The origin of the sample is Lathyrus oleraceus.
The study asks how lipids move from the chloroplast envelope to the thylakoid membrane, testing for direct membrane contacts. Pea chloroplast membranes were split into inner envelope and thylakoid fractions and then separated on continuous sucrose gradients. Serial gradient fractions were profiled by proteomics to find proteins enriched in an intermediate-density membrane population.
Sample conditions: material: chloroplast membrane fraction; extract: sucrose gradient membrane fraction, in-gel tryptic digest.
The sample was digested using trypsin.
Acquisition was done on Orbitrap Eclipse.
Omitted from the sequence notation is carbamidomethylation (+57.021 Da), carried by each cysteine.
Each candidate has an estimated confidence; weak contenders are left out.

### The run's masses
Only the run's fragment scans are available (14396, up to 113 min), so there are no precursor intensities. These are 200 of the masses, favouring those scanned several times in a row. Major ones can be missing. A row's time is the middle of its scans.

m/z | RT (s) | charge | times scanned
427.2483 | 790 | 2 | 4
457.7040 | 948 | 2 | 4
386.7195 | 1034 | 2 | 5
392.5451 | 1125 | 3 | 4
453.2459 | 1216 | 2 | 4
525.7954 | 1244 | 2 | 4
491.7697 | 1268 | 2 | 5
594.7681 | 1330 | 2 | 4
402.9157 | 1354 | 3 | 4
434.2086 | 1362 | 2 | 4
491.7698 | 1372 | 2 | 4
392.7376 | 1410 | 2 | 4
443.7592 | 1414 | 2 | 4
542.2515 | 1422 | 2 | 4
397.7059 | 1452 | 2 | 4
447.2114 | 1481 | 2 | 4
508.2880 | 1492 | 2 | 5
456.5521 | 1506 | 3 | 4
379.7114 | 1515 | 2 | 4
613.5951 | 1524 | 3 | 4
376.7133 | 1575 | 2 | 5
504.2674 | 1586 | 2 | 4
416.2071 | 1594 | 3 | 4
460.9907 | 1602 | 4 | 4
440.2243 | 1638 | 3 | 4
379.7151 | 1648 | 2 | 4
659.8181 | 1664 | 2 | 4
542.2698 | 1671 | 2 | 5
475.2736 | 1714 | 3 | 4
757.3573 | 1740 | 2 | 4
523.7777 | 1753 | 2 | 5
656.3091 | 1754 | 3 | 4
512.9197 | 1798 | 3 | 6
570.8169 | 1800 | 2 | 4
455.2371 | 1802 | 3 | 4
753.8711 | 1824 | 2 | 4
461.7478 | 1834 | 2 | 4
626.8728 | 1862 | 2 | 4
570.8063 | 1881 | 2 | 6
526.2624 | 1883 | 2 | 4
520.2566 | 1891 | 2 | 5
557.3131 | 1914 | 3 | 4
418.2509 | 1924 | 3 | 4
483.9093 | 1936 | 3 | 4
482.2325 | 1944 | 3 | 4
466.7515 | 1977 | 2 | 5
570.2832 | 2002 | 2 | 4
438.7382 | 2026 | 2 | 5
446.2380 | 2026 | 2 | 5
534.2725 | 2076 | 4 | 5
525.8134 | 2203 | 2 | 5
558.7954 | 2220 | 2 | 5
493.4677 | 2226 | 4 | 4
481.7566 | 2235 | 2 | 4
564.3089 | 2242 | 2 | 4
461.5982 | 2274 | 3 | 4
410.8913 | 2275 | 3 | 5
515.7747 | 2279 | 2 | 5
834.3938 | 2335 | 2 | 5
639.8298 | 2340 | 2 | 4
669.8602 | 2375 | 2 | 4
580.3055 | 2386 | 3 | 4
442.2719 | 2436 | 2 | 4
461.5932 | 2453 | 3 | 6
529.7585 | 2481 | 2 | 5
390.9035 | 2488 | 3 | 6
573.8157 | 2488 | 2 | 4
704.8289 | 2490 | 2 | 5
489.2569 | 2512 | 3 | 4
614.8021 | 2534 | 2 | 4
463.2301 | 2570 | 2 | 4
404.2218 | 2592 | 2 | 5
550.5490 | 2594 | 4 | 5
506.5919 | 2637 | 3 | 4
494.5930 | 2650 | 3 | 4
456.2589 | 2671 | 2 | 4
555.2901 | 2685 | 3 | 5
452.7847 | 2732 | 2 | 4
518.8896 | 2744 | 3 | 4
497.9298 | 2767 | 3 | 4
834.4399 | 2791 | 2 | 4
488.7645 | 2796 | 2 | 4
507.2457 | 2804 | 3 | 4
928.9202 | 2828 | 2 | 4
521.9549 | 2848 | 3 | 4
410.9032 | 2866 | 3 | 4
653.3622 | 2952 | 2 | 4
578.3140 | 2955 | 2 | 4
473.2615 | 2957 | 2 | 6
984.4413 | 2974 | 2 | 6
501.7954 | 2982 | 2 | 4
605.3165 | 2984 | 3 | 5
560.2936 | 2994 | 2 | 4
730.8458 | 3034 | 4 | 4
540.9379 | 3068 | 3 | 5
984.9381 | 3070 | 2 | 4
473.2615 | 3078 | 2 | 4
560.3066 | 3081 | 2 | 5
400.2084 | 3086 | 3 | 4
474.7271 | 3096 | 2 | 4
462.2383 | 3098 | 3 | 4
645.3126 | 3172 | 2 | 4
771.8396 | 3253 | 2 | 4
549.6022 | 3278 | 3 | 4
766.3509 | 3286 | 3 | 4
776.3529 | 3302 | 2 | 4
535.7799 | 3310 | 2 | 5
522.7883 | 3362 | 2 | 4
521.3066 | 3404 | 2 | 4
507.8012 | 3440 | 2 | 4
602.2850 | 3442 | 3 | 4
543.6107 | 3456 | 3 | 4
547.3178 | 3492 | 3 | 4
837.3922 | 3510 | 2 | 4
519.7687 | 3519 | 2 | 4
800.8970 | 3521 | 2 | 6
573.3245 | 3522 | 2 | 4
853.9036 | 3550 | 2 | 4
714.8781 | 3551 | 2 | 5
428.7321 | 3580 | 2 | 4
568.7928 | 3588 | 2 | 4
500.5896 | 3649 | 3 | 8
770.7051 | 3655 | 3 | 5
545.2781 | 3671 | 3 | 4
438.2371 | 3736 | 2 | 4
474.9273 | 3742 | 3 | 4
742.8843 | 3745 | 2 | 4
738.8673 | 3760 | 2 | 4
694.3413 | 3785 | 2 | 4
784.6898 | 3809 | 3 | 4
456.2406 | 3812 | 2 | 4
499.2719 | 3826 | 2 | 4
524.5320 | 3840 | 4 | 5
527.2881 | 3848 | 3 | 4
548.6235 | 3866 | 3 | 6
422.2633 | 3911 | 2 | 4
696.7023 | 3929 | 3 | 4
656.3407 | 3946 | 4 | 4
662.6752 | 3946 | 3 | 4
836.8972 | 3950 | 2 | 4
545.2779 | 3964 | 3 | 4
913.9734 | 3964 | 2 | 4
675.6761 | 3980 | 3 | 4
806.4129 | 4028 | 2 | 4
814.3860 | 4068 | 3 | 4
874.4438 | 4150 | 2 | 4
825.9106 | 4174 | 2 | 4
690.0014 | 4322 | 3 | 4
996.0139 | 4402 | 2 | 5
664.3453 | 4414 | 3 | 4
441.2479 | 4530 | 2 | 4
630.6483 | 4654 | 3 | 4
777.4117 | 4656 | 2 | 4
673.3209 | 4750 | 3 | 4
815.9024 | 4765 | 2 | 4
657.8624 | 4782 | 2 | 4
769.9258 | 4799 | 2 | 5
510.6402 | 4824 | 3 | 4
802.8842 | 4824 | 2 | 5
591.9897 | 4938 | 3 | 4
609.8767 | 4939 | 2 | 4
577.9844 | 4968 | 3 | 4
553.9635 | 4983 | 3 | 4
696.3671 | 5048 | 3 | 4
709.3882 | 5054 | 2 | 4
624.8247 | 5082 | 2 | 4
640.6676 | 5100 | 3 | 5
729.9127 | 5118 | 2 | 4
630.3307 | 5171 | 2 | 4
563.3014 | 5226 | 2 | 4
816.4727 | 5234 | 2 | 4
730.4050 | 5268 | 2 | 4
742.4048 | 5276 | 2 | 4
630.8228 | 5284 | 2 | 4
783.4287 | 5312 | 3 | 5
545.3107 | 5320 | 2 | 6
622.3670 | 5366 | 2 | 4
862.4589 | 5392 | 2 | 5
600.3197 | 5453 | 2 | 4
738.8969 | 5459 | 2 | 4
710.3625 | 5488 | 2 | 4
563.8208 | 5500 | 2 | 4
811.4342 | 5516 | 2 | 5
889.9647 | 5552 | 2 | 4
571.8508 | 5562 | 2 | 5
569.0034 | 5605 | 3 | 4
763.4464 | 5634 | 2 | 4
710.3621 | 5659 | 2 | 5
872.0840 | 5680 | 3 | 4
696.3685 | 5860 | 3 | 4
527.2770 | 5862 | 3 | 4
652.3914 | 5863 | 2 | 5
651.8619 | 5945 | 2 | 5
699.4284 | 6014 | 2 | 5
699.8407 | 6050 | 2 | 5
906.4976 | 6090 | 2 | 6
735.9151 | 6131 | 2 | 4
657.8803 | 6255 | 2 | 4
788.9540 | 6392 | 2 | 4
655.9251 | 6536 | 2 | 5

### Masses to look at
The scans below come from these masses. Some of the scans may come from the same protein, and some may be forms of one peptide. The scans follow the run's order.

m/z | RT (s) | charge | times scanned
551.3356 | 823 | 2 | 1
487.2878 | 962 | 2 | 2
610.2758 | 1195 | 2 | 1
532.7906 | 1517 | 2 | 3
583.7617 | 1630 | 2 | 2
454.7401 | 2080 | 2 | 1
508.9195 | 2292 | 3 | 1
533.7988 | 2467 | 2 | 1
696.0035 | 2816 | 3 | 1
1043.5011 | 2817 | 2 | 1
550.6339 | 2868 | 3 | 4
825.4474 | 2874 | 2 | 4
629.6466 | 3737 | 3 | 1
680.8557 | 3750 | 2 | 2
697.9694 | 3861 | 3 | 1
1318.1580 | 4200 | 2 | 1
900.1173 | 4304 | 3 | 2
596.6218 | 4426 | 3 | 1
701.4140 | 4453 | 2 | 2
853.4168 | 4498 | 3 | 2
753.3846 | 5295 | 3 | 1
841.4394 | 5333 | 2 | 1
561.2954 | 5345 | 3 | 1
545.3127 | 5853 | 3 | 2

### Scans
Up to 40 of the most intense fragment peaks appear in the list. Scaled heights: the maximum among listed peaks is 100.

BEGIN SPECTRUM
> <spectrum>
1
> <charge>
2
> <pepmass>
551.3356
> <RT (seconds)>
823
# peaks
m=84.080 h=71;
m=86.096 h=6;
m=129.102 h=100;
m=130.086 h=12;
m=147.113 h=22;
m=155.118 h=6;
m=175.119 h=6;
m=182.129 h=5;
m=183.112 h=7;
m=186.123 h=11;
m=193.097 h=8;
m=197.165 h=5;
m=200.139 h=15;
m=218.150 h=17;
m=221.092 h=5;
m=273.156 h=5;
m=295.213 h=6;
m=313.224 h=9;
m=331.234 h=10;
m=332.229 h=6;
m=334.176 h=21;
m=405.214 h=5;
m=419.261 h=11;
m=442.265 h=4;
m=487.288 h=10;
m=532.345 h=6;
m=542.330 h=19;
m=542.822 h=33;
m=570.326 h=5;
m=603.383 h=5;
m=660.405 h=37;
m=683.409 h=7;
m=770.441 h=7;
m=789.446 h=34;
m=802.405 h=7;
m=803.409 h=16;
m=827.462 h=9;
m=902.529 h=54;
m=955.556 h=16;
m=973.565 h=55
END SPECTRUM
Peptide: KALEGALSGKK
Confidence: very strong
Explained peaks: Imm-K-NH3 84.080, Imm-L/I 86.096, y1-H2O 129.102, y1-NH3 130.086, y1 147.113, b2-H2O 182.129, b2-NH3 183.112, GK internal 186.123, b2 200.139, SGK internal 273.156, b3-H2O 295.213, b3 313.224, y3 332.229, y4 419.261, b4 442.265, y10++ 487.288, y5 532.345, precursor-H2O++ 542.330, precursor-NH3++ 542.822, b6 570.326, y6 603.383, y7 660.405, b7 683.409, b8 770.441, y8 789.446, b9 827.462, y9 902.529, b10 955.556, y10 973.565

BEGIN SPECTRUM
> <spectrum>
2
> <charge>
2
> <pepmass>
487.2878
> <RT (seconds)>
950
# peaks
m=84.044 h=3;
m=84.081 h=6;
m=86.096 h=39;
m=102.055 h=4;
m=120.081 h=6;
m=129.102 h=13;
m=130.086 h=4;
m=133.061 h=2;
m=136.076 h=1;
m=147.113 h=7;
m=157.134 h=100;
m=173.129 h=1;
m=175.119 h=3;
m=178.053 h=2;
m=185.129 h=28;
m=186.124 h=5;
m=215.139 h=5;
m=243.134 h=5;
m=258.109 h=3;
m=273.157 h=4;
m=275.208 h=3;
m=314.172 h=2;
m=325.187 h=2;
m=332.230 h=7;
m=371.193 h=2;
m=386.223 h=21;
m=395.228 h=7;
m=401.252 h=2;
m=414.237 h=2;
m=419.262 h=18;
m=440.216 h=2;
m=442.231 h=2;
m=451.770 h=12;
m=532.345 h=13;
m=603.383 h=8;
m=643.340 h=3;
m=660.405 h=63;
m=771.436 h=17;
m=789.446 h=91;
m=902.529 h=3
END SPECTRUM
Against scan 1, the neutral mass is about 128.10 Da lighter. Recurring here: that scan's y1, y3, y4, y5, y6, y7, y8 and y9. Shifted by that mass: scan 1's b3 to 185.129 (b2 here), b4 to 314.172 (b3 here), b6 to 442.231 (b5 here).
Peptide: ALEGALSGKK
Confidence: very strong
Explained peaks: Imm-E-H2O 84.044, Imm-K-NH3 84.081, Imm-L/I 86.096, Imm-E 102.055, y1-H2O 129.102, y1-NH3 130.086, y1 147.113, a2 157.134, b2 185.129, GK internal 186.124, LE-CO internal 215.139, LE internal 243.134, EGA internal 258.109, SGK internal 273.157, y2 275.208, b3 314.172, y3 332.230, b4 371.193, y8-H2O++ 386.223, y8++ 395.228, y4-H2O 401.252, b9++ 414.237, y4 419.262, b5 442.231, y9++ 451.770, y5 532.345, y6 603.383, y7 660.405, y8-H2O 771.436, y8 789.446, y9 902.529

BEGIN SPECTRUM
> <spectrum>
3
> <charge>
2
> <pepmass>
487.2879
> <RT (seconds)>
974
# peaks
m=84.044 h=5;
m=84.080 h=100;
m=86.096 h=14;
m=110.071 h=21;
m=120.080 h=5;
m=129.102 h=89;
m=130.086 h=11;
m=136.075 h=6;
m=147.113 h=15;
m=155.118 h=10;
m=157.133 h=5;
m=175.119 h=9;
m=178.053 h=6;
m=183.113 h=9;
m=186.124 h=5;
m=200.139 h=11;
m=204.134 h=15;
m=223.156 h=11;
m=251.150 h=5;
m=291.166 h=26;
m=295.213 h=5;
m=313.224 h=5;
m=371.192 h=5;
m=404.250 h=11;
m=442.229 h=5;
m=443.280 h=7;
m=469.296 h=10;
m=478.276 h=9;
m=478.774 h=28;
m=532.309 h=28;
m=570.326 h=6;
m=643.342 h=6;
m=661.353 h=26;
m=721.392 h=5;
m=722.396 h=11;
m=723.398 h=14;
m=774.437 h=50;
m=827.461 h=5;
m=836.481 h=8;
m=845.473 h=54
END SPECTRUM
Against scan 1, this peptide measures about 128.10 Da lighter. Shared peaks include that scan's b2, b3, b6, b9 and y1. Shifted by that mass: that scan's y3 to 204.134 (y2 here), y4 to 291.166 (y3 here), y5 to 404.250 (y4 here), y7 to 532.309 (y6 here), y8 to 661.353 (y7 here).
Peptide: KALEGALSGK
Confidence: very strong
Explained peaks: Imm-E-H2O 84.044, Imm-K-NH3 84.080, Imm-L/I 86.096, y1-H2O 129.102, y1-NH3 130.086, y1 147.113, b2-NH3 183.113, y2-H2O 186.124, b2 200.139, y2 204.134, y3 291.166, b3-H2O 295.213, b3 313.224, ALEG internal 371.192, y4 404.250, precursor-NH3++ 478.774, y6 532.309, b6 570.326, y7-H2O 643.342, y7 661.353, y8 774.437, b9 827.461, y9 845.473

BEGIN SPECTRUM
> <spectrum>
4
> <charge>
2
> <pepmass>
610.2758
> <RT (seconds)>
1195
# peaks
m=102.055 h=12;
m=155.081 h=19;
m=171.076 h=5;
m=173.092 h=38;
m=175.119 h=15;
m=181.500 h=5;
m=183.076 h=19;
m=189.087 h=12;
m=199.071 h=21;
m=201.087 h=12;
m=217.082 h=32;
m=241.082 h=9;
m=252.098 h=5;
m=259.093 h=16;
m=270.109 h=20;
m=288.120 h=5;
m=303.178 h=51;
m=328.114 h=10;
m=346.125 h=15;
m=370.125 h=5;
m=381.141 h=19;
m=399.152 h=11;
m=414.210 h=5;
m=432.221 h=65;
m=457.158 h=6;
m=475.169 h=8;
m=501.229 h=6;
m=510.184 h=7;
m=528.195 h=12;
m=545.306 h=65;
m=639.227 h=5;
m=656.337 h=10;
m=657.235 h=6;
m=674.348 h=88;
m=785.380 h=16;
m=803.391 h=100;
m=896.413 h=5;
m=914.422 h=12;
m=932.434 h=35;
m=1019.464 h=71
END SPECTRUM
Peptide: EASEEEIQ[Deamidated]GAR
Confidence: very strong
Explained peaks: a1 102.055, a2 173.092, y1 175.119, b2-H2O 183.076, SE-CO internal 189.087, SE-H2O internal 199.071, b2 201.087, SE internal 217.082, EE-H2O internal 241.082, EE internal 259.093, b3-H2O 270.109, b3 288.120, y3 303.178, SEE-H2O internal 328.114, SEE internal 346.125, b4-H2O 399.152, y4-H2O 414.210, y4 432.221, SEEE internal 475.169, y9-H2O++ 501.229, b5-H2O 528.195, y5 545.306, y6-H2O 656.337, b6-H2O 657.235, y6 674.348, y7-H2O 785.380, y7 803.391, y8-H2O 914.422, y8 932.434, y9 1019.464

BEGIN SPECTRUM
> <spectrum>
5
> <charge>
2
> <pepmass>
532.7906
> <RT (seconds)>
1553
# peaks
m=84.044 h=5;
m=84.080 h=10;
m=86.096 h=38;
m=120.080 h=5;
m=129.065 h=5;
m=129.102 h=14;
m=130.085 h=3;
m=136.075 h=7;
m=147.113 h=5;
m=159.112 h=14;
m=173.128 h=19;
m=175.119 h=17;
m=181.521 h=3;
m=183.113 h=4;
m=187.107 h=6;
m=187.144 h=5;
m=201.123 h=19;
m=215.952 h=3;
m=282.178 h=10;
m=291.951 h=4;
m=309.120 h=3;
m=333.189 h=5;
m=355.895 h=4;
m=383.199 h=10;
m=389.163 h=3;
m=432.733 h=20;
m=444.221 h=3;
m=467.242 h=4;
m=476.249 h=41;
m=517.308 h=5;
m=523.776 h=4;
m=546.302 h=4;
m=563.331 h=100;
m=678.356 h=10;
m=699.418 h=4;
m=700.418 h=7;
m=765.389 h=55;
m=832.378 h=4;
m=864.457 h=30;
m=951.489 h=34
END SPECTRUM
Peptide: ISVSDPYKR
Confidence: very strong
Explained peaks: Imm-K-NH3 84.080, Imm-L/I 86.096, Imm-Y 136.075, SV-CO internal 159.112, a2 173.128, y1 175.119, b2-H2O 183.113, SV internal 187.107, b2 201.123, b3-H2O 282.178, y6++ 383.199, y7++ 432.733, y8-H2O++ 467.242, y8++ 476.249, y4-NH3 546.302, y4 563.331, y5 678.356, y6 765.389, y7 864.457, y8 951.489

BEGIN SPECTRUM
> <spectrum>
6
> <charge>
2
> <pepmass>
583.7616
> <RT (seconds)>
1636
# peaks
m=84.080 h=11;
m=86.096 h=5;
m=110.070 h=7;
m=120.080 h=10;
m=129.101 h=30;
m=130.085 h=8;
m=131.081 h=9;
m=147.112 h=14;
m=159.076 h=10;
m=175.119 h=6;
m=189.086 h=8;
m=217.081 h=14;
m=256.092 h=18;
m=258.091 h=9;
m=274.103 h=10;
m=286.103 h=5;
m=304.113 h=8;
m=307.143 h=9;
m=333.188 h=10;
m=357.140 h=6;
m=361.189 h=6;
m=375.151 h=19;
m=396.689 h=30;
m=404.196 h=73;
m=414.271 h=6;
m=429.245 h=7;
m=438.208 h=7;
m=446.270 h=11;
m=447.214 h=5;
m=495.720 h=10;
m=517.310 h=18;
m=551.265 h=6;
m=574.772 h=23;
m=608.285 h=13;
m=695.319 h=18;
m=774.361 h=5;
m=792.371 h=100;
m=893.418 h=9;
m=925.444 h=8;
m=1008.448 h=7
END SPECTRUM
Peptide: ASDTPSGFPCK
Confidence: very strong
Explained peaks: Imm-K-NH3 84.080, Imm-F 120.080, y1-H2O 129.101, y1-NH3 130.085, a2 131.081, y1 147.112, b2 159.076, DT-CO internal 189.086, DT internal 217.081, b3-H2O 256.092, PC internal 258.091, b3 274.103, SDT-H2O internal 286.103, SDT internal 304.113, y2 307.143, b4-H2O 357.140, b4 375.151, y7++ 396.689, y3 404.196, y8-H2O++ 438.208, y8++ 447.214, y9-H2O++ 495.720, y4 551.265, y5 608.285, y6 695.319, y7-H2O 774.361, y7 792.371, y8 893.418, y9 1008.448

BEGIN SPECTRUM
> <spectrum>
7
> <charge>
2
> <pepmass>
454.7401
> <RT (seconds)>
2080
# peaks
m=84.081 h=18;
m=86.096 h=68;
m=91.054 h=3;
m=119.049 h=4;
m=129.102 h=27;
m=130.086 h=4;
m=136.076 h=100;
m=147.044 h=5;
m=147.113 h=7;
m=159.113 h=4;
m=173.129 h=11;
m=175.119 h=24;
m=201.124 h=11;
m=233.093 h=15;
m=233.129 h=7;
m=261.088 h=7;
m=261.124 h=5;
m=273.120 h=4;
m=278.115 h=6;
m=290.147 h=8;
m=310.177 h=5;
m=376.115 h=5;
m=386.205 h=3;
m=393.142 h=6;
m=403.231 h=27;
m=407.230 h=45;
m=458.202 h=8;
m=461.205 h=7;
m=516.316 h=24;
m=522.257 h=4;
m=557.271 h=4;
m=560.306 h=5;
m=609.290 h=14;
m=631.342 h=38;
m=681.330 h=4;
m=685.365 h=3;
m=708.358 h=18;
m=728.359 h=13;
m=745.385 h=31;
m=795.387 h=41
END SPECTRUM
Against scan 5, this peptide measures about 156.10 Da lighter. Shared peaks include scan 5's b2. Moved by the same mass: scan 5's y4 to 407.230 (y3 here), y5 to 522.257 (y4 here), y6 to 609.290 (y5 here), y7 to 708.358 (y6 here), y8 to 795.387 (y7 here).
Peptide: ISVSDPYK
Confidence: very strong
Explained peaks: Imm-K-NH3 84.081, Imm-L/I 86.096, y1-H2O 129.102, y1-NH3 130.086, Imm-Y 136.076, y1 147.113, a2 173.129, b2 201.124, PY-CO internal 233.129, PY internal 261.124, y2 310.177, y3 407.230, y4 522.257, y5 609.290, y6 708.358, y7 795.387

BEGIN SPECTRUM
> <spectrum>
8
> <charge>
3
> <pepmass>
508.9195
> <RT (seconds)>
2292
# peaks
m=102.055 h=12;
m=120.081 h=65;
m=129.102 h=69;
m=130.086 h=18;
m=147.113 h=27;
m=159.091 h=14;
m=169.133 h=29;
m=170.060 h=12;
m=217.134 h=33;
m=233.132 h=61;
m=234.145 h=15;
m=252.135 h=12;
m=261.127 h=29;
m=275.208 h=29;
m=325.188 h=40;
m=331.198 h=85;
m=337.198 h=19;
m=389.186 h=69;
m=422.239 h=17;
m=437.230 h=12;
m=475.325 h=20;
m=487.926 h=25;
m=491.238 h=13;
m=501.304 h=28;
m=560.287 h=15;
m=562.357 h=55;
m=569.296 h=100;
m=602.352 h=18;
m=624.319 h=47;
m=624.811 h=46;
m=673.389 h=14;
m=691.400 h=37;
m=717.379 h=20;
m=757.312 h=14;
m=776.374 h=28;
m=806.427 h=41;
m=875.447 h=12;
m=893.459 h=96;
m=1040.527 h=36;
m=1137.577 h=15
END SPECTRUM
Peptide: WIHANGEDTGLPSK
Confidence: very strong
Explained peaks: Imm-E 102.055, y1-H2O 129.102, y1-NH3 130.086, y1 147.113, Imm-W 159.091, y2 234.145, y3 331.198, b3 437.230, y5 501.304, y6 602.352, y7 717.379
Probable co-eluting peptide: M[Oxidation]LQPFSDESSIKK/3 at m/z 509.26, with b2 261.127, y2 275.208, b3 389.186, y4 475.325, y5 562.357, y6 691.400, y7 806.427, y8 893.459, y9 1040.527, y10 1137.577

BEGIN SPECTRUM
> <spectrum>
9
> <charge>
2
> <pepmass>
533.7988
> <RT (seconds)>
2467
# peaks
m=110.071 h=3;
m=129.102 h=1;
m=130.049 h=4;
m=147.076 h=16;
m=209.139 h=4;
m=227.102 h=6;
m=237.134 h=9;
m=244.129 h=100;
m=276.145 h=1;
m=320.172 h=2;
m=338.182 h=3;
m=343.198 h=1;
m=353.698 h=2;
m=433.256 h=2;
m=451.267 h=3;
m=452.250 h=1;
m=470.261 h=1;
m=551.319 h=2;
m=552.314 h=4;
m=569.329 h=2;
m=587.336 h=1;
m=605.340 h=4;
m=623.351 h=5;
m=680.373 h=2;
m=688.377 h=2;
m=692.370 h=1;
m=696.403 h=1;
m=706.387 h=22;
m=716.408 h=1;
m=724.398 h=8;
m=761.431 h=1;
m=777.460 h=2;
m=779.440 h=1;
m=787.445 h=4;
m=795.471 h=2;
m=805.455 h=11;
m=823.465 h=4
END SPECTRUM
Peptide: HVTLTATVPQ
Confidence: very strong
Explained peaks: Imm-H 110.071, y1-NH3 130.049, y1 147.076, a2 209.139, y2-NH3 227.102, b2 237.134, y2 244.129, b3-H2O 320.172, b3 338.182, y3 343.198, b7-H2O++ 353.698, b4-H2O 433.256, b4 451.267, b5 552.314, b6-H2O 605.340, b6 623.351, a7 696.403, b7-H2O 706.387, b7 724.398, a8 795.471, b8-H2O 805.455, b8 823.465

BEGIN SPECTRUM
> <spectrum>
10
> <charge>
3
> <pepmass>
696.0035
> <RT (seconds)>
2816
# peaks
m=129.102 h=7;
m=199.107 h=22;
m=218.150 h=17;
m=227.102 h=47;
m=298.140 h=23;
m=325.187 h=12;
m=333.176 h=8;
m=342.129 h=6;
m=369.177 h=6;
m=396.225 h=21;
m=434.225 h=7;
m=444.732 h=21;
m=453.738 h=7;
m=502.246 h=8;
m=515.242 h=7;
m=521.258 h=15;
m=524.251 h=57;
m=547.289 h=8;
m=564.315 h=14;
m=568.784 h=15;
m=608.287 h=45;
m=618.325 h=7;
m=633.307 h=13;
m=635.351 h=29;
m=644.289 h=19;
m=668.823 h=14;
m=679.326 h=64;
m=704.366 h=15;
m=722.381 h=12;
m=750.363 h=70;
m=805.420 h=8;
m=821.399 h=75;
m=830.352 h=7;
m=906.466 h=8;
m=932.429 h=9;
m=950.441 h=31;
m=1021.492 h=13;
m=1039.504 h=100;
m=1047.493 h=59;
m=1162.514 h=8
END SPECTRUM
Peptide: APLNPAASTTDPEAAASSTDAK
Confidence: very strong
Explained peaks: y1-H2O 129.102, PE-CO internal 199.107, y2 218.150, PE internal 227.102, PEA internal 298.140, PLN internal 325.187, y3 333.176, DPE internal 342.129, PEAA internal 369.177, b4 396.225, y4 434.225, y11-H2O++ 515.242, y5 521.258, y11++ 524.251, b6-NH3 547.289, b6 564.315, y6 608.287, b7-NH3 618.325, b7 635.351, y7 679.326, b8-H2O 704.366, b8 722.381, y8 750.363, b9-H2O 805.420, y9 821.399, b10-H2O 906.466, y10-H2O 932.429, y10 950.441, b11-H2O 1021.492, b11 1039.504, y11 1047.493, y12 1162.514

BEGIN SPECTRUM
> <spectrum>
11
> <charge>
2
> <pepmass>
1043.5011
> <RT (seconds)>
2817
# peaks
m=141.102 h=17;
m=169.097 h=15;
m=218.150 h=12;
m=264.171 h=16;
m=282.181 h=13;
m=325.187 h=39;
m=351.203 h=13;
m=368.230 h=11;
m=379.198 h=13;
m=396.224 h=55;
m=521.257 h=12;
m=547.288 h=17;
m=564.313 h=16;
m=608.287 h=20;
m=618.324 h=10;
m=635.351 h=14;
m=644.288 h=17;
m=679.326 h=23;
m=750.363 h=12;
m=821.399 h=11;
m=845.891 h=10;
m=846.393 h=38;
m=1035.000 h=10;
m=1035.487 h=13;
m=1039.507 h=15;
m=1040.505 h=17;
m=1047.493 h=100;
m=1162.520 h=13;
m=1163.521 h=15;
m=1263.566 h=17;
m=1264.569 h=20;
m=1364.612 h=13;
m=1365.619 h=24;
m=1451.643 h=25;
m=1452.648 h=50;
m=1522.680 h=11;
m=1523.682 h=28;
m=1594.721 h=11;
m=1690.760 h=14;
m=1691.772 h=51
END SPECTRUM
Same neutral mass as scan 10, in a different charge state and at about the same time. Shared peaks include scan 10's y2, y5, y6, y7, y8, y9, y11 and y12.
Peptide: APLNPAASTTDPEAAASSTDAK
Confidence: very strong
Explained peaks: a2 141.102, b2 169.097, y2 218.150, b3-H2O 264.171, b3 282.181, PLN internal 325.187, a4 368.230, b4-NH3 379.198, b4 396.224, y5 521.257, b6-NH3 547.288, b6 564.313, y6 608.287, b7-NH3 618.324, b7 635.351, y7 679.326, y8 750.363, y9 821.399, y18++ 845.891, b11 1039.507, b11 isotope 1040.505, y11 1047.493, y12 1162.520, y12 isotope 1163.521, y13 1263.566, y13 isotope 1264.569, y14 1364.612, y15 1451.643, y16 1522.680, y18 1690.760

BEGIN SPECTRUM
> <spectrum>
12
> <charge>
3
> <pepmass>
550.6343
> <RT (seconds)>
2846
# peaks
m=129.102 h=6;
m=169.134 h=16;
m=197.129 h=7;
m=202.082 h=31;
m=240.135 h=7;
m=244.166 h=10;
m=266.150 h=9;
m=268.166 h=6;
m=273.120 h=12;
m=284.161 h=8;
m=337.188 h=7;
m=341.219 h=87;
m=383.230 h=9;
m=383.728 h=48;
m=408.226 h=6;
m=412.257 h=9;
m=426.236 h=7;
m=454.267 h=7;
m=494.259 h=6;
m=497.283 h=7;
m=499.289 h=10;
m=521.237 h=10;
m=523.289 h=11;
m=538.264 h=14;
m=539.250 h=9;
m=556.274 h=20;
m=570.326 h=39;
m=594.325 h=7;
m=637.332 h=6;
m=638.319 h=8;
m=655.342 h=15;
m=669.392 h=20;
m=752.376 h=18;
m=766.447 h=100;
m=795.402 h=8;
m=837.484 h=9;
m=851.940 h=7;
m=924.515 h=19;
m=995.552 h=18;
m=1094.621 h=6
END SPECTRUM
Peptide: SNAPSVVASAPVASAPPK
Confidence: very strong
Explained peaks: y1-H2O 129.102, PV-CO internal 169.134, PV internal 197.129, b2 202.082, y2 244.166, APP internal 266.150, APV internal 268.166, b3 273.120, PSV internal 284.161, y3 341.219, PSVV internal 383.230, y8++ 383.728, y4 412.257, PVASA internal 426.236, PSVVA internal 454.267, y5 499.289, PVASAP internal 523.289, b6-H2O 538.264, b6-NH3 539.250, b6 556.274, y6 570.326, b7-H2O 637.332, b7-NH3 638.319, b7 655.342, y7 669.392, y8 766.447, b9-H2O 795.402, y9 837.484, y10 924.515, y11 995.552, y12 1094.621

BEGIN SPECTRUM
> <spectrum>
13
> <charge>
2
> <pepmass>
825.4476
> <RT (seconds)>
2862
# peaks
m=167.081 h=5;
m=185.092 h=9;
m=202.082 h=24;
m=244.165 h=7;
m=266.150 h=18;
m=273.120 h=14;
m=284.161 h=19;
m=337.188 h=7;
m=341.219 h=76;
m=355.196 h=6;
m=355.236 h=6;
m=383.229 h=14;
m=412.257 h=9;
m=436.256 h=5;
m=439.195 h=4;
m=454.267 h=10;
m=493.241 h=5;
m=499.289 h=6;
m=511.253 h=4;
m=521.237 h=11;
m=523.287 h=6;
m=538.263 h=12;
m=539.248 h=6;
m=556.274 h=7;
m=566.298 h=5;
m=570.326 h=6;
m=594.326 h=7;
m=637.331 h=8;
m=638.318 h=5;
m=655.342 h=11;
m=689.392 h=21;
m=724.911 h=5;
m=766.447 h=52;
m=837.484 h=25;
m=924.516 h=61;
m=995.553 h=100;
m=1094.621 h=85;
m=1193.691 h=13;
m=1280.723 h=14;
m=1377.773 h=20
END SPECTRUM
The same neutral mass as scan 12, in a different charge state and at about the same time. Shared peaks include scan 12's y4, y5, y6, y8, y9, y10, y11 and y12.
Peptide: SNAPSVVASAPVASAPPK
Confidence: very strong
Explained peaks: PS-H2O internal 167.081, PS internal 185.092, b2 202.082, y2 244.165, APP internal 266.150, b3 273.120, PSV internal 284.161, y3 341.219, APSV internal 355.196, PSVV internal 383.229, y4 412.257, b5-H2O 439.195, PSVVA internal 454.267, y5 499.289, PVASAP internal 523.287, b6-H2O 538.263, b6-NH3 539.248, b6 556.274, y6 570.326, b7-H2O 637.331, b7-NH3 638.318, b7 655.342, y15++ 689.392, y16++ 724.911, y8 766.447, y9 837.484, y10 924.516, y11 995.553, y12 1094.621, y13 1193.691, y14 1280.723, y15 1377.773

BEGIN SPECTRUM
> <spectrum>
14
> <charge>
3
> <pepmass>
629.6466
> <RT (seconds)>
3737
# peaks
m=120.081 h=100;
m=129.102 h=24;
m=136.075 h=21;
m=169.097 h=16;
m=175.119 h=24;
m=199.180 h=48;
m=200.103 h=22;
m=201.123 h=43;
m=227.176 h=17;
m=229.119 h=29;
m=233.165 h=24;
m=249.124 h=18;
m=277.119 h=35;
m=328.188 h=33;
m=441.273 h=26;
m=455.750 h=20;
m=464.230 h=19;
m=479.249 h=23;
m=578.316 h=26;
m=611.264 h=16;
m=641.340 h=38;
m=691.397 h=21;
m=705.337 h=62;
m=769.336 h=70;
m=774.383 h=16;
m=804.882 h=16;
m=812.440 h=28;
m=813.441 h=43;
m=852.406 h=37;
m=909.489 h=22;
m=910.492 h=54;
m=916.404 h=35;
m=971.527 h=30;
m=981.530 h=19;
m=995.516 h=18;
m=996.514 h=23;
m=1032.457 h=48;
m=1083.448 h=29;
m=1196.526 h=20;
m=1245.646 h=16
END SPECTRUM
Peptide: AQTKLPFNAFGTM[Oxidation]AM[Oxidation]AR
Confidence: strong
Explained peaks: Imm-F 120.081, y1 175.119, b2 200.103, y4 464.230, y5 611.264, y7-CH4SO 705.337, y7 769.336, y8-CH4SO 852.406, y8 916.404, b9 971.527

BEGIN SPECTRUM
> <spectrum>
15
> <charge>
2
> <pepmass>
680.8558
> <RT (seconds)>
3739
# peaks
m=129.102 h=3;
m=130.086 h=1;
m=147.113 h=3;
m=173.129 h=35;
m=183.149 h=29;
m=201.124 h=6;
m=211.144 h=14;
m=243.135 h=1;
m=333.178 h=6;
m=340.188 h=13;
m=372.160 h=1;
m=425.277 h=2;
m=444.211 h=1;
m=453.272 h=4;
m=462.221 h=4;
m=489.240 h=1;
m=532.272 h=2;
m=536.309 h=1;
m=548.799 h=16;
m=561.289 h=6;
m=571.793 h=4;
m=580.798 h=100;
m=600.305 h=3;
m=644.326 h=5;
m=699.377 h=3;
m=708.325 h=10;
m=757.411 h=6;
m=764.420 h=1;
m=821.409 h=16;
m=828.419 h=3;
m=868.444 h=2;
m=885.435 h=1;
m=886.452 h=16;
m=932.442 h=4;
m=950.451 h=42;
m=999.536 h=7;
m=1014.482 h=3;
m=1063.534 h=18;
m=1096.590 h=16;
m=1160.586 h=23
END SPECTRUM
Peptide: TVPLEIM[Oxidation]VEGEK
Confidence: very strong
Explained peaks: y1-H2O 129.102, y1-NH3 130.086, y1 147.113, a2 173.129, PL-CO internal 183.149, b2 201.124, PL internal 211.144, LE internal 243.135, y3 333.178, PLE internal 340.188, y4-H2O 444.211, PLEI internal 453.272, y4 462.221, EIM[Oxidation]V internal 489.240, y9++ 532.272, y10-CH4SO++ 548.799, y5 561.289, y10-H2O++ 571.793, y10++ 580.798, PLEIM[Oxidation] internal 600.305, y6-CH4SO 644.326, PLEIM[Oxidation]V internal 699.377, y6 708.325, y7-CH4SO 757.411, y7 821.409, y8-CH4SO 886.452, y8-H2O 932.442, y8 950.451, y9-CH4SO 999.536, y9 1063.534, y10-CH4SO 1096.590, y10 1160.586

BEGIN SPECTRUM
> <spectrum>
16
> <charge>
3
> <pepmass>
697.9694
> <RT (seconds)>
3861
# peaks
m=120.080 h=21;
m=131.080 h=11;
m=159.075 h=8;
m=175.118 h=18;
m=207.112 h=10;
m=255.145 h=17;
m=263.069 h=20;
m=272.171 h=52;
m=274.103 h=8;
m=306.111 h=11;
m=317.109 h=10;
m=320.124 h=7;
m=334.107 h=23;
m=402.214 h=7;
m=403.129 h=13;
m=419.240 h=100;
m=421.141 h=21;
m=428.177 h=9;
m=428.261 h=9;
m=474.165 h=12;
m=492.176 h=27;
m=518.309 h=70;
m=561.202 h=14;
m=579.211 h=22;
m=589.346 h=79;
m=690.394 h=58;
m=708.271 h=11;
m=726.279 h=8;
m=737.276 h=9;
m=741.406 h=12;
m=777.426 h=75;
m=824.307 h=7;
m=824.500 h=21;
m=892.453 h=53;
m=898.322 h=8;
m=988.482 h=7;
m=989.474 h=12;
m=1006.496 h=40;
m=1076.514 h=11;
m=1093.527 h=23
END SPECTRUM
Peptide: SAM[Oxidation]DASFGDTSNDSTAVFPR
Confidence: very strong
Explained peaks: Imm-F 120.080, a2 131.080, b2 159.075, y1 175.118, y2-NH3 255.145, M[Oxidation]D internal 263.069, y2 272.171, DAS internal 274.103, b3 306.111, SND internal 317.109, FGD internal 320.124, AM[Oxidation]D internal 334.107, y3-NH3 402.214, b4-H2O 403.129, y3 419.240, b4 421.141, b5-CH4SO 428.177, b5-H2O 474.165, b5 492.176, y4 518.309, b6-H2O 561.202, b6 579.211, y5 589.346, y6 690.394, b7-H2O 708.271, b7 726.279, y7 777.426, y8 892.453, b9 898.322, y9-H2O 988.482, y9-NH3 989.474, y9 1006.496, y10 1093.527

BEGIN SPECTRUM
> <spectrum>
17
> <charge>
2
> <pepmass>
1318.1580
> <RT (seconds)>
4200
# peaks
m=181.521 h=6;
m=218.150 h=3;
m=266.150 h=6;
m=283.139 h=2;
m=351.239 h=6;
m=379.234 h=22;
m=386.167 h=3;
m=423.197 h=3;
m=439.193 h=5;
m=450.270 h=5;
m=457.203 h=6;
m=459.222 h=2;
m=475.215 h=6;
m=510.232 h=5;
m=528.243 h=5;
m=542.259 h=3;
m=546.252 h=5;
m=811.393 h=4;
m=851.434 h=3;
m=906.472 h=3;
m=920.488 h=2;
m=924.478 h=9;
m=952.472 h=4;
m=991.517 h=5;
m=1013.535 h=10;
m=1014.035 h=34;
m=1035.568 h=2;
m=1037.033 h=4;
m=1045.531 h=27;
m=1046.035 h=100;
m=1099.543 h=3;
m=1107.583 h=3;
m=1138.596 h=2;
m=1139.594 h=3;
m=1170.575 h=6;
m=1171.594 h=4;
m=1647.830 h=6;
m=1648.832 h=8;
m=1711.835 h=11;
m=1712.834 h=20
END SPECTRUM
Peptide: AASSSAAPPALPGSSNVAFTTM[Oxidation]QSAVAK
Confidence: strong
Explained peaks: y2 218.150, APP internal 266.150, PPAL internal 379.234, b5-H2O 386.167, b6-H2O 457.203, b6 475.215, b7-H2O 528.243, PGSSNV internal 542.259, b7 546.252, b10 811.393, y8 851.434, b11-H2O 906.472, b11 924.478, y9 952.472, y21-CH4SO++ 1013.535, y21++ 1045.531, y10 1099.543, y11 1170.575, y17-CH4SO 1647.830, y17-CH4SO isotope 1648.832, y17 1711.835, y17 isotope 1712.834

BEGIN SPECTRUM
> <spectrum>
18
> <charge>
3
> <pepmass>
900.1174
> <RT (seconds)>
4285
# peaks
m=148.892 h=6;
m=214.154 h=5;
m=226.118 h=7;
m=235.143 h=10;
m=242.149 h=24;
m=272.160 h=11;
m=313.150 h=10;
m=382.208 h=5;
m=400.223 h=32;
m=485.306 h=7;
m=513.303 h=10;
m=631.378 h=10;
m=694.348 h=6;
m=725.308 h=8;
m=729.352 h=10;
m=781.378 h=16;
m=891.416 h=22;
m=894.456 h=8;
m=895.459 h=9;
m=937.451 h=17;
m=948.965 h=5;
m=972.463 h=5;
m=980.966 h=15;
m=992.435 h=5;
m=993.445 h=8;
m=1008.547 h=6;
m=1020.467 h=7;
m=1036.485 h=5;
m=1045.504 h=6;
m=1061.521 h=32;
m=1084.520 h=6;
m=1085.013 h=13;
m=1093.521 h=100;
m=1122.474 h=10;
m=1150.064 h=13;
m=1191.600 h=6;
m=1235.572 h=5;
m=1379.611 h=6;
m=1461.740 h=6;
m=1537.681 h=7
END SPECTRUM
Peptide: SAIQLPQSPAEDGNVGQM[Oxidation]IDKIQDK
Confidence: strong
Explained peaks: IQ-CO internal 214.154, PQ internal 226.118, IQ internal 242.149, b3 272.160, PQS internal 313.150, b4-H2O 382.208, b4 400.223, a5 485.306, b5 513.303, y5 631.378, y12-NH3++ 694.348, y17++ 937.451, y18-CH4SO++ 948.965, y18++ 980.966, y19-NH3++ 1036.485, y20-CH4SO++ 1061.521, y20-H2O++ 1084.520, y20-NH3++ 1085.013, y20++ 1093.521, y21++ 1150.064, y10 1191.600, y13 1461.740

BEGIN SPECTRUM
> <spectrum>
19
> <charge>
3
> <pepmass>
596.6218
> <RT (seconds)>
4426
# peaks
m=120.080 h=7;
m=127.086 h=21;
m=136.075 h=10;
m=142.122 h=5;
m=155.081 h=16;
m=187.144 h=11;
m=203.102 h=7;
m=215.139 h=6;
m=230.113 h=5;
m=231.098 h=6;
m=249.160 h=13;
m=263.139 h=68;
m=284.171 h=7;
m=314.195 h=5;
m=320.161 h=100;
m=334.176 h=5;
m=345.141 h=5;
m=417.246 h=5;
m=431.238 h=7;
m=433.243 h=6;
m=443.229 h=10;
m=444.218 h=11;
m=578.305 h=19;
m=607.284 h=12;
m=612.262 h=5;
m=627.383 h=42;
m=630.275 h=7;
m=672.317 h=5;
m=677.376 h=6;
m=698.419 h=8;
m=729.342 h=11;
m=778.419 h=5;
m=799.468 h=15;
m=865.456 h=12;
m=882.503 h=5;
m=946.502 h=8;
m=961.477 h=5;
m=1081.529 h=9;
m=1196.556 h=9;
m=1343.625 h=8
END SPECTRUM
Peptide: ITTEFDSESTVFFHK
Confidence: very strong
Explained peaks: Imm-F 120.080, a2 187.144, b2 215.139, y2 284.171, y3 431.238, y4 578.305, y11++ 672.317, y5 677.376, y6 778.419, y7 865.456, y9 1081.529, y10 1196.556, y11 1343.625

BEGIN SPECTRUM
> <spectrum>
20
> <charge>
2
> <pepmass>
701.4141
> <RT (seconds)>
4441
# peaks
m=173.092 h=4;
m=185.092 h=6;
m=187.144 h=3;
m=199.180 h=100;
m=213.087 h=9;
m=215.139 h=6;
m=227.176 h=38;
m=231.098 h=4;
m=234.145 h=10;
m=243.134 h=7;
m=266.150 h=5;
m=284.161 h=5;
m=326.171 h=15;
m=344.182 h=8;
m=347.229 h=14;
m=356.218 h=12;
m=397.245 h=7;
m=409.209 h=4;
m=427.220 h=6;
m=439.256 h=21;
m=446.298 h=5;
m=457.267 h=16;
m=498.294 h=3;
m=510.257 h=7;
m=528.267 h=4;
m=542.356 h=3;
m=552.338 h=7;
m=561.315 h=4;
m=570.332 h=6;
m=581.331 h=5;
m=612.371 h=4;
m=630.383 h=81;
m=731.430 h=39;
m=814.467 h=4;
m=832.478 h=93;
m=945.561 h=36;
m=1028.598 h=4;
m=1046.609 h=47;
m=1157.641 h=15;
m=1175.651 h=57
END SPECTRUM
Peptide: LIETLTTPSVLSK
Confidence: very strong
Explained peaks: PS internal 185.092, TL-CO internal 187.144, a2 199.180, ET-H2O internal 213.087, TL internal 215.139, b2 227.176, ET internal 231.098, y2 234.145, IE internal 243.134, PSV-H2O internal 266.150, PSV internal 284.161, IET-H2O internal 326.171, IET internal 344.182, y3 347.229, b3 356.218, PSVL internal 397.245, b4-H2O 439.256, y4 446.298, b4 457.267, b5-H2O 552.338, y6-H2O 612.371, y6 630.383, y7 731.430, y8-H2O 814.467, y8 832.478, y9 945.561, y10-H2O 1028.598, y10 1046.609, y11-H2O 1157.641, y11 1175.651

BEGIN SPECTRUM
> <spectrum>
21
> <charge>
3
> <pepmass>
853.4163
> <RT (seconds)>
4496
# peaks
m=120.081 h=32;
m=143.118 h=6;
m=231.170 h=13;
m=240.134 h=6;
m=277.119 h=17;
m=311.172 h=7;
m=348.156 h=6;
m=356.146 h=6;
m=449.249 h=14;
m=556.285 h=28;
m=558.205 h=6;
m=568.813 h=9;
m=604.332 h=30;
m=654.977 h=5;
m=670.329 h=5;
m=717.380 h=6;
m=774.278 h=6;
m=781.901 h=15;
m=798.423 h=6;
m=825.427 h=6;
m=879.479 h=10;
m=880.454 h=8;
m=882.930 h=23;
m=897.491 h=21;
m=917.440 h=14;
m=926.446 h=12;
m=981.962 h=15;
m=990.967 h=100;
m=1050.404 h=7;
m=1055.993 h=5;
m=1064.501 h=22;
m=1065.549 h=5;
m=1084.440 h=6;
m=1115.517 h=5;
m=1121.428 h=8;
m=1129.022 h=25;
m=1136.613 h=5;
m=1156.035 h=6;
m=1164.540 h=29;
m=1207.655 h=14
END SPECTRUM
Peptide: unknown

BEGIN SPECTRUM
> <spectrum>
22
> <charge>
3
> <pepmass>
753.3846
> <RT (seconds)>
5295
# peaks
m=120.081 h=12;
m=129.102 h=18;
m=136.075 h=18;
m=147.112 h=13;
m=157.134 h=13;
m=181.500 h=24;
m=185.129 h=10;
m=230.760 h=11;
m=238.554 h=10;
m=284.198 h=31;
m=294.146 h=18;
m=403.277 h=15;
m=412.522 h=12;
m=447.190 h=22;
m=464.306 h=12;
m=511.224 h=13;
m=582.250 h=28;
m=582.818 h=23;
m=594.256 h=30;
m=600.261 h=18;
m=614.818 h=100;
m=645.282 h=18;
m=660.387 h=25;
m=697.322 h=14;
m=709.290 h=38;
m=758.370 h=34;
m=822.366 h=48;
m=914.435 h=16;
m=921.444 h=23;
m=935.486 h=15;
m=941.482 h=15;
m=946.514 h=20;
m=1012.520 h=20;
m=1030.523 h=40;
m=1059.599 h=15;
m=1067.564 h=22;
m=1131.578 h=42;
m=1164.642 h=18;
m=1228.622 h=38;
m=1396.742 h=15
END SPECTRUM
Peptide: IAVFPGTEGSAPPLVLDGQDM[Oxidation]K
Confidence: very strong
Explained peaks: Imm-F 120.081, y1-H2O 129.102, y1 147.112, a2 157.134, b2 185.129, b3 284.198, y2 294.146, y11-CH4SO++ 582.818, y5 594.256, y11++ 614.818, y6-CH4SO 645.282, y6 709.290, y7-CH4SO 758.370, y7 822.366, y18++ 914.435, y8 921.444, b10-H2O 941.482, b11-H2O 1012.520, b11 1030.523, y10 1131.578, y11 1228.622

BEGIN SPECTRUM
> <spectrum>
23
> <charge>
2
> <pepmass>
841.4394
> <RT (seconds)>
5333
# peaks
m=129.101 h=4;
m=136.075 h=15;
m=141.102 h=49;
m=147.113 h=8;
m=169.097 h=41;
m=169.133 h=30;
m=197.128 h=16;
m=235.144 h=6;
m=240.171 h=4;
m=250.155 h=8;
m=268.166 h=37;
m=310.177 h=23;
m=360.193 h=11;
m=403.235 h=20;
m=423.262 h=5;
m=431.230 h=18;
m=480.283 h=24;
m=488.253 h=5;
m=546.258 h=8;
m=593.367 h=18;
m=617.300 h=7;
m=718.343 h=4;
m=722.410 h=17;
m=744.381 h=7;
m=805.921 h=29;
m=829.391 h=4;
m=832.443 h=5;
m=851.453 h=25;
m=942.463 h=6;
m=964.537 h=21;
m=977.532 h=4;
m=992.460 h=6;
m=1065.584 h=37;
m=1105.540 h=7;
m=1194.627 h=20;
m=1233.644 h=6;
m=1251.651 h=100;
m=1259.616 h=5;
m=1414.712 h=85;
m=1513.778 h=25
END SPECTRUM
Peptide: APVYGETLEELGLYK
Confidence: very strong
Explained peaks: y1-H2O 129.101, Imm-Y 136.075, a2 141.102, y1 147.113, b2 169.097, PV-CO internal 169.133, PV internal 197.128, a3 240.171, b3-H2O 250.155, b3 268.166, y2 310.177, PVY internal 360.193, a4 403.235, y3 423.262, b4 431.230, y4 480.283, b5 488.253, PVYGE internal 546.258, y5 593.367, b6 617.300, b7 718.343, y6 722.410, y14++ 805.921, y7 851.453, b9-H2O 942.463, y8 964.537, y9 1065.584, y10 1194.627, y11-H2O 1233.644, y11 1251.651, b12 1259.616, y12 1414.712, y13 1513.778

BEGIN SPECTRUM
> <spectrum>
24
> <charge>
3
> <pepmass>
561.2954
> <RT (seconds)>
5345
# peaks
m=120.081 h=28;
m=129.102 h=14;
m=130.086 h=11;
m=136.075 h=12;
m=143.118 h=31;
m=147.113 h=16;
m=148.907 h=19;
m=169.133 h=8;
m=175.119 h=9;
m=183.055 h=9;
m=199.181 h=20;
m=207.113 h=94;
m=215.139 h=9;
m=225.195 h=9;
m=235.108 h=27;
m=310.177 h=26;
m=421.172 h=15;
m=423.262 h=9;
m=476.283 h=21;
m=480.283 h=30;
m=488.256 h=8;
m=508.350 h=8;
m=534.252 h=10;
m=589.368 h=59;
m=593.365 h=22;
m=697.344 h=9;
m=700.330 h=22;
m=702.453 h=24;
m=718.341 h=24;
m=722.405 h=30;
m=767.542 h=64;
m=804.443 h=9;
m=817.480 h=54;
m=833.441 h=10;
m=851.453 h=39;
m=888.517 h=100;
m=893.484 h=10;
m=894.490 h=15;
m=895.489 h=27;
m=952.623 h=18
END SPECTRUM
The same neutral mass as scan 23, at another charge and at about the same time. Recurring here: that scan's b7, y1, y2, y3, y4, y5, y6 and y7.
Peptide: APVYGETLEELGLYK
Confidence: very strong
Explained peaks: y1-H2O 129.102, y1-NH3 130.086, Imm-Y 136.075, y1 147.113, y2 310.177, y3 423.262, y4 480.283, b5 488.256, y5 593.365, b7-H2O 700.330, b7 718.341, y6 722.405, y7-H2O 833.441, y7 851.453
Probable co-eluting peptide: SFADIITSIR/2 at m/z 561.81, with y1 175.119, b2 235.108, b4 421.172, y4 476.283, y5 589.368, y6 702.453, y7 817.480, y8 888.517

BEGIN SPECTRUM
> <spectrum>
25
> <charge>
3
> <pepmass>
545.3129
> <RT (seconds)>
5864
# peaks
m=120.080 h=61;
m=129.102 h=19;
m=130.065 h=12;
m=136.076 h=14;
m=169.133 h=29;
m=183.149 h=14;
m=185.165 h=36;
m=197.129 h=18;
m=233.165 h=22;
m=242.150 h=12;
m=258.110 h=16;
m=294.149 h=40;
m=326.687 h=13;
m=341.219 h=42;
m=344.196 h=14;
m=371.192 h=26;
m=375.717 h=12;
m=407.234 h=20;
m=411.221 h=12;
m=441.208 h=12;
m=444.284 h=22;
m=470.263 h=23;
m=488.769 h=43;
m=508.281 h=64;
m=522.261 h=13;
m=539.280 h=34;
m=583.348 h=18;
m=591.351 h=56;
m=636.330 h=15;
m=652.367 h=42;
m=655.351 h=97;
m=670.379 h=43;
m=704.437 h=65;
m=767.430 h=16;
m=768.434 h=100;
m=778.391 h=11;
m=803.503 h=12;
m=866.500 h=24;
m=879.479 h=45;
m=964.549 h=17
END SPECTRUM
Peptide: VLQELSPVLFTLM[Oxidation]K
Confidence: very strong
Explained peaks: Imm-F 120.080, y1-H2O 129.102, PV-CO internal 169.133, a2 185.165, PV internal 197.129, LQ internal 242.150, QE internal 258.110, y2 294.149, b3 341.219, LQE internal 371.192, y6-H2O++ 375.717, y3 407.234, y4-CH4SO 444.284, b4 470.263, y4 508.281, b5 583.348, y5-CH4SO 591.351, b6-H2O 652.367, y5 655.351, b6 670.379, y6-CH4SO 704.437, b7 767.430, y6 768.434, y7-CH4SO 803.503, b8 866.500, y8 964.549

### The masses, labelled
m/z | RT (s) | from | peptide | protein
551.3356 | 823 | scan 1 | KALEGALSGKK | Uncharacterized protein (A0A9D4X670)
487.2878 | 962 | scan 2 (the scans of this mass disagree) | ALEGALSGKK | Uncharacterized protein (A0A9D4X670)
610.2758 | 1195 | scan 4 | EASEEEIQ[Deamidated]GAR | Protein CHAPERONE-LIKE PROTEIN OF POR1, chloroplastic (A0A9D4XCA9)
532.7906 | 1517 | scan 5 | ISVSDPYKR | Protein CHAPERONE-LIKE PROTEIN OF POR1, chloroplastic (A0A9D4XCA9)
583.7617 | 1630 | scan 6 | ASDTPSGFPCK | Germin-like protein (A0A9D4XNZ2)
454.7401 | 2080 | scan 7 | ISVSDPYK | Protein CHAPERONE-LIKE PROTEIN OF POR1, chloroplastic (A0A9D4XCA9)
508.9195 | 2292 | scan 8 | WIHANGEDTGLPSK | Methyltransferase domain-containing protein (A0A9D4VQQ2)
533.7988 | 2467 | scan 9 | HVTLTATVPQ | Methyltransferase domain-containing protein (A0A9D4VQQ2)
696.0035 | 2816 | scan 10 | APLNPAASTTDPEAAASSTDAK | Uncharacterized protein (A0A9D5H0A1)
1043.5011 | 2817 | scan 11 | APLNPAASTTDPEAAASSTDAK | Uncharacterized protein (A0A9D5H0A1)
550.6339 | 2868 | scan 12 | SNAPSVVASAPVASAPPK | Dihydrolipoamide acetyltransferase component of pyruvate dehydrogenase complex (A0A9D4WGX6)
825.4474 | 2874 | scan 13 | SNAPSVVASAPVASAPPK | Dihydrolipoamide acetyltransferase component of pyruvate dehydrogenase complex (A0A9D4WGX6)
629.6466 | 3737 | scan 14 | AQTKLPFNAFGTM[Oxidation]AM[Oxidation]AR | peptidylprolyl isomerase (A0A9D5BF26)
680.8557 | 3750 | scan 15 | TVPLEIM[Oxidation]VEGEK | peptidylprolyl isomerase (A0A9D5BF26)
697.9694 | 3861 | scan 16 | SAM[Oxidation]DASFGDTSNDSTAVFPR | Protein CHAPERONE-LIKE PROTEIN OF POR1, chloroplastic (A0A9D4XCA9)
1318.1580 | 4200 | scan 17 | AASSSAAPPALPGSSNVAFTTM[Oxidation]QSAVAK | Dihydrolipoamide acetyltransferase component of pyruvate dehydrogenase complex (A0A9D4WGX6)
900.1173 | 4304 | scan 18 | SAIQLPQSPAEDGNVGQM[Oxidation]IDKIQDK | AB hydrolase-1 domain-containing protein (A0A9D4VZR7)
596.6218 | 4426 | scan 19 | ITTEFDSESTVFFHK | OEP37
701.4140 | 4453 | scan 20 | LIETLTTPSVLSK | WPP domain-containing protein (A0A9D4WM09)
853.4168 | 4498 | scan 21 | no label | -
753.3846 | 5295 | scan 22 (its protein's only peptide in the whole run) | IAVFPGTEGSAPPLVLDGQDM[Oxidation]K | Puromycin-sensitive aminopeptidase (A0A9D4ZV57) (rests on one peptide)
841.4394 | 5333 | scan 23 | APVYGETLEELGLYK | peptidylprolyl isomerase (A0A9D5BF26)
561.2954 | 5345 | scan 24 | APVYGETLEELGLYK | peptidylprolyl isomerase (A0A9D5BF26)
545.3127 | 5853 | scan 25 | VLQELSPVLFTLM[Oxidation]K | Methyltransferase domain-containing protein (A0A9D4VQQ2)

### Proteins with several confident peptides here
- Scans 1, 2 and 3: 3 peptides of Uncharacterized protein (KIW84_040119, A0A9D4X670). These scans cover residues 66-76 of its 211 residues.
- Scans 4, 5, 7 and 16: 4 peptides of Protein CHAPERONE-LIKE PROTEIN OF POR1, chloroplastic (KIW84_042961, A0A9D4XCA9). These scans cover residues 68-96 and 102-112 of its 282 residues.
- Scans 8, 9 and 25: 3 peptides of Methyltransferase domain-containing protein (KIW84_073689, A0A9D4VQQ2). These scans cover residues 254-267, 314-327 and 362-371 of its 371 residues.
- Scans 12, 13 and 17: 2 peptides of Dihydrolipoamide acetyltransferase component of pyruvate dehydrogenase complex (KIW84_066128, A0A9D4WGX6). These scans cover residues 230-275 of its 482 residues.
- Scans 14, 15, 23 and 24: 3 peptides of peptidylprolyl isomerase (KIW84_011487, A0A9D5BF26). These scans cover residues 334-377 of its 453 residues.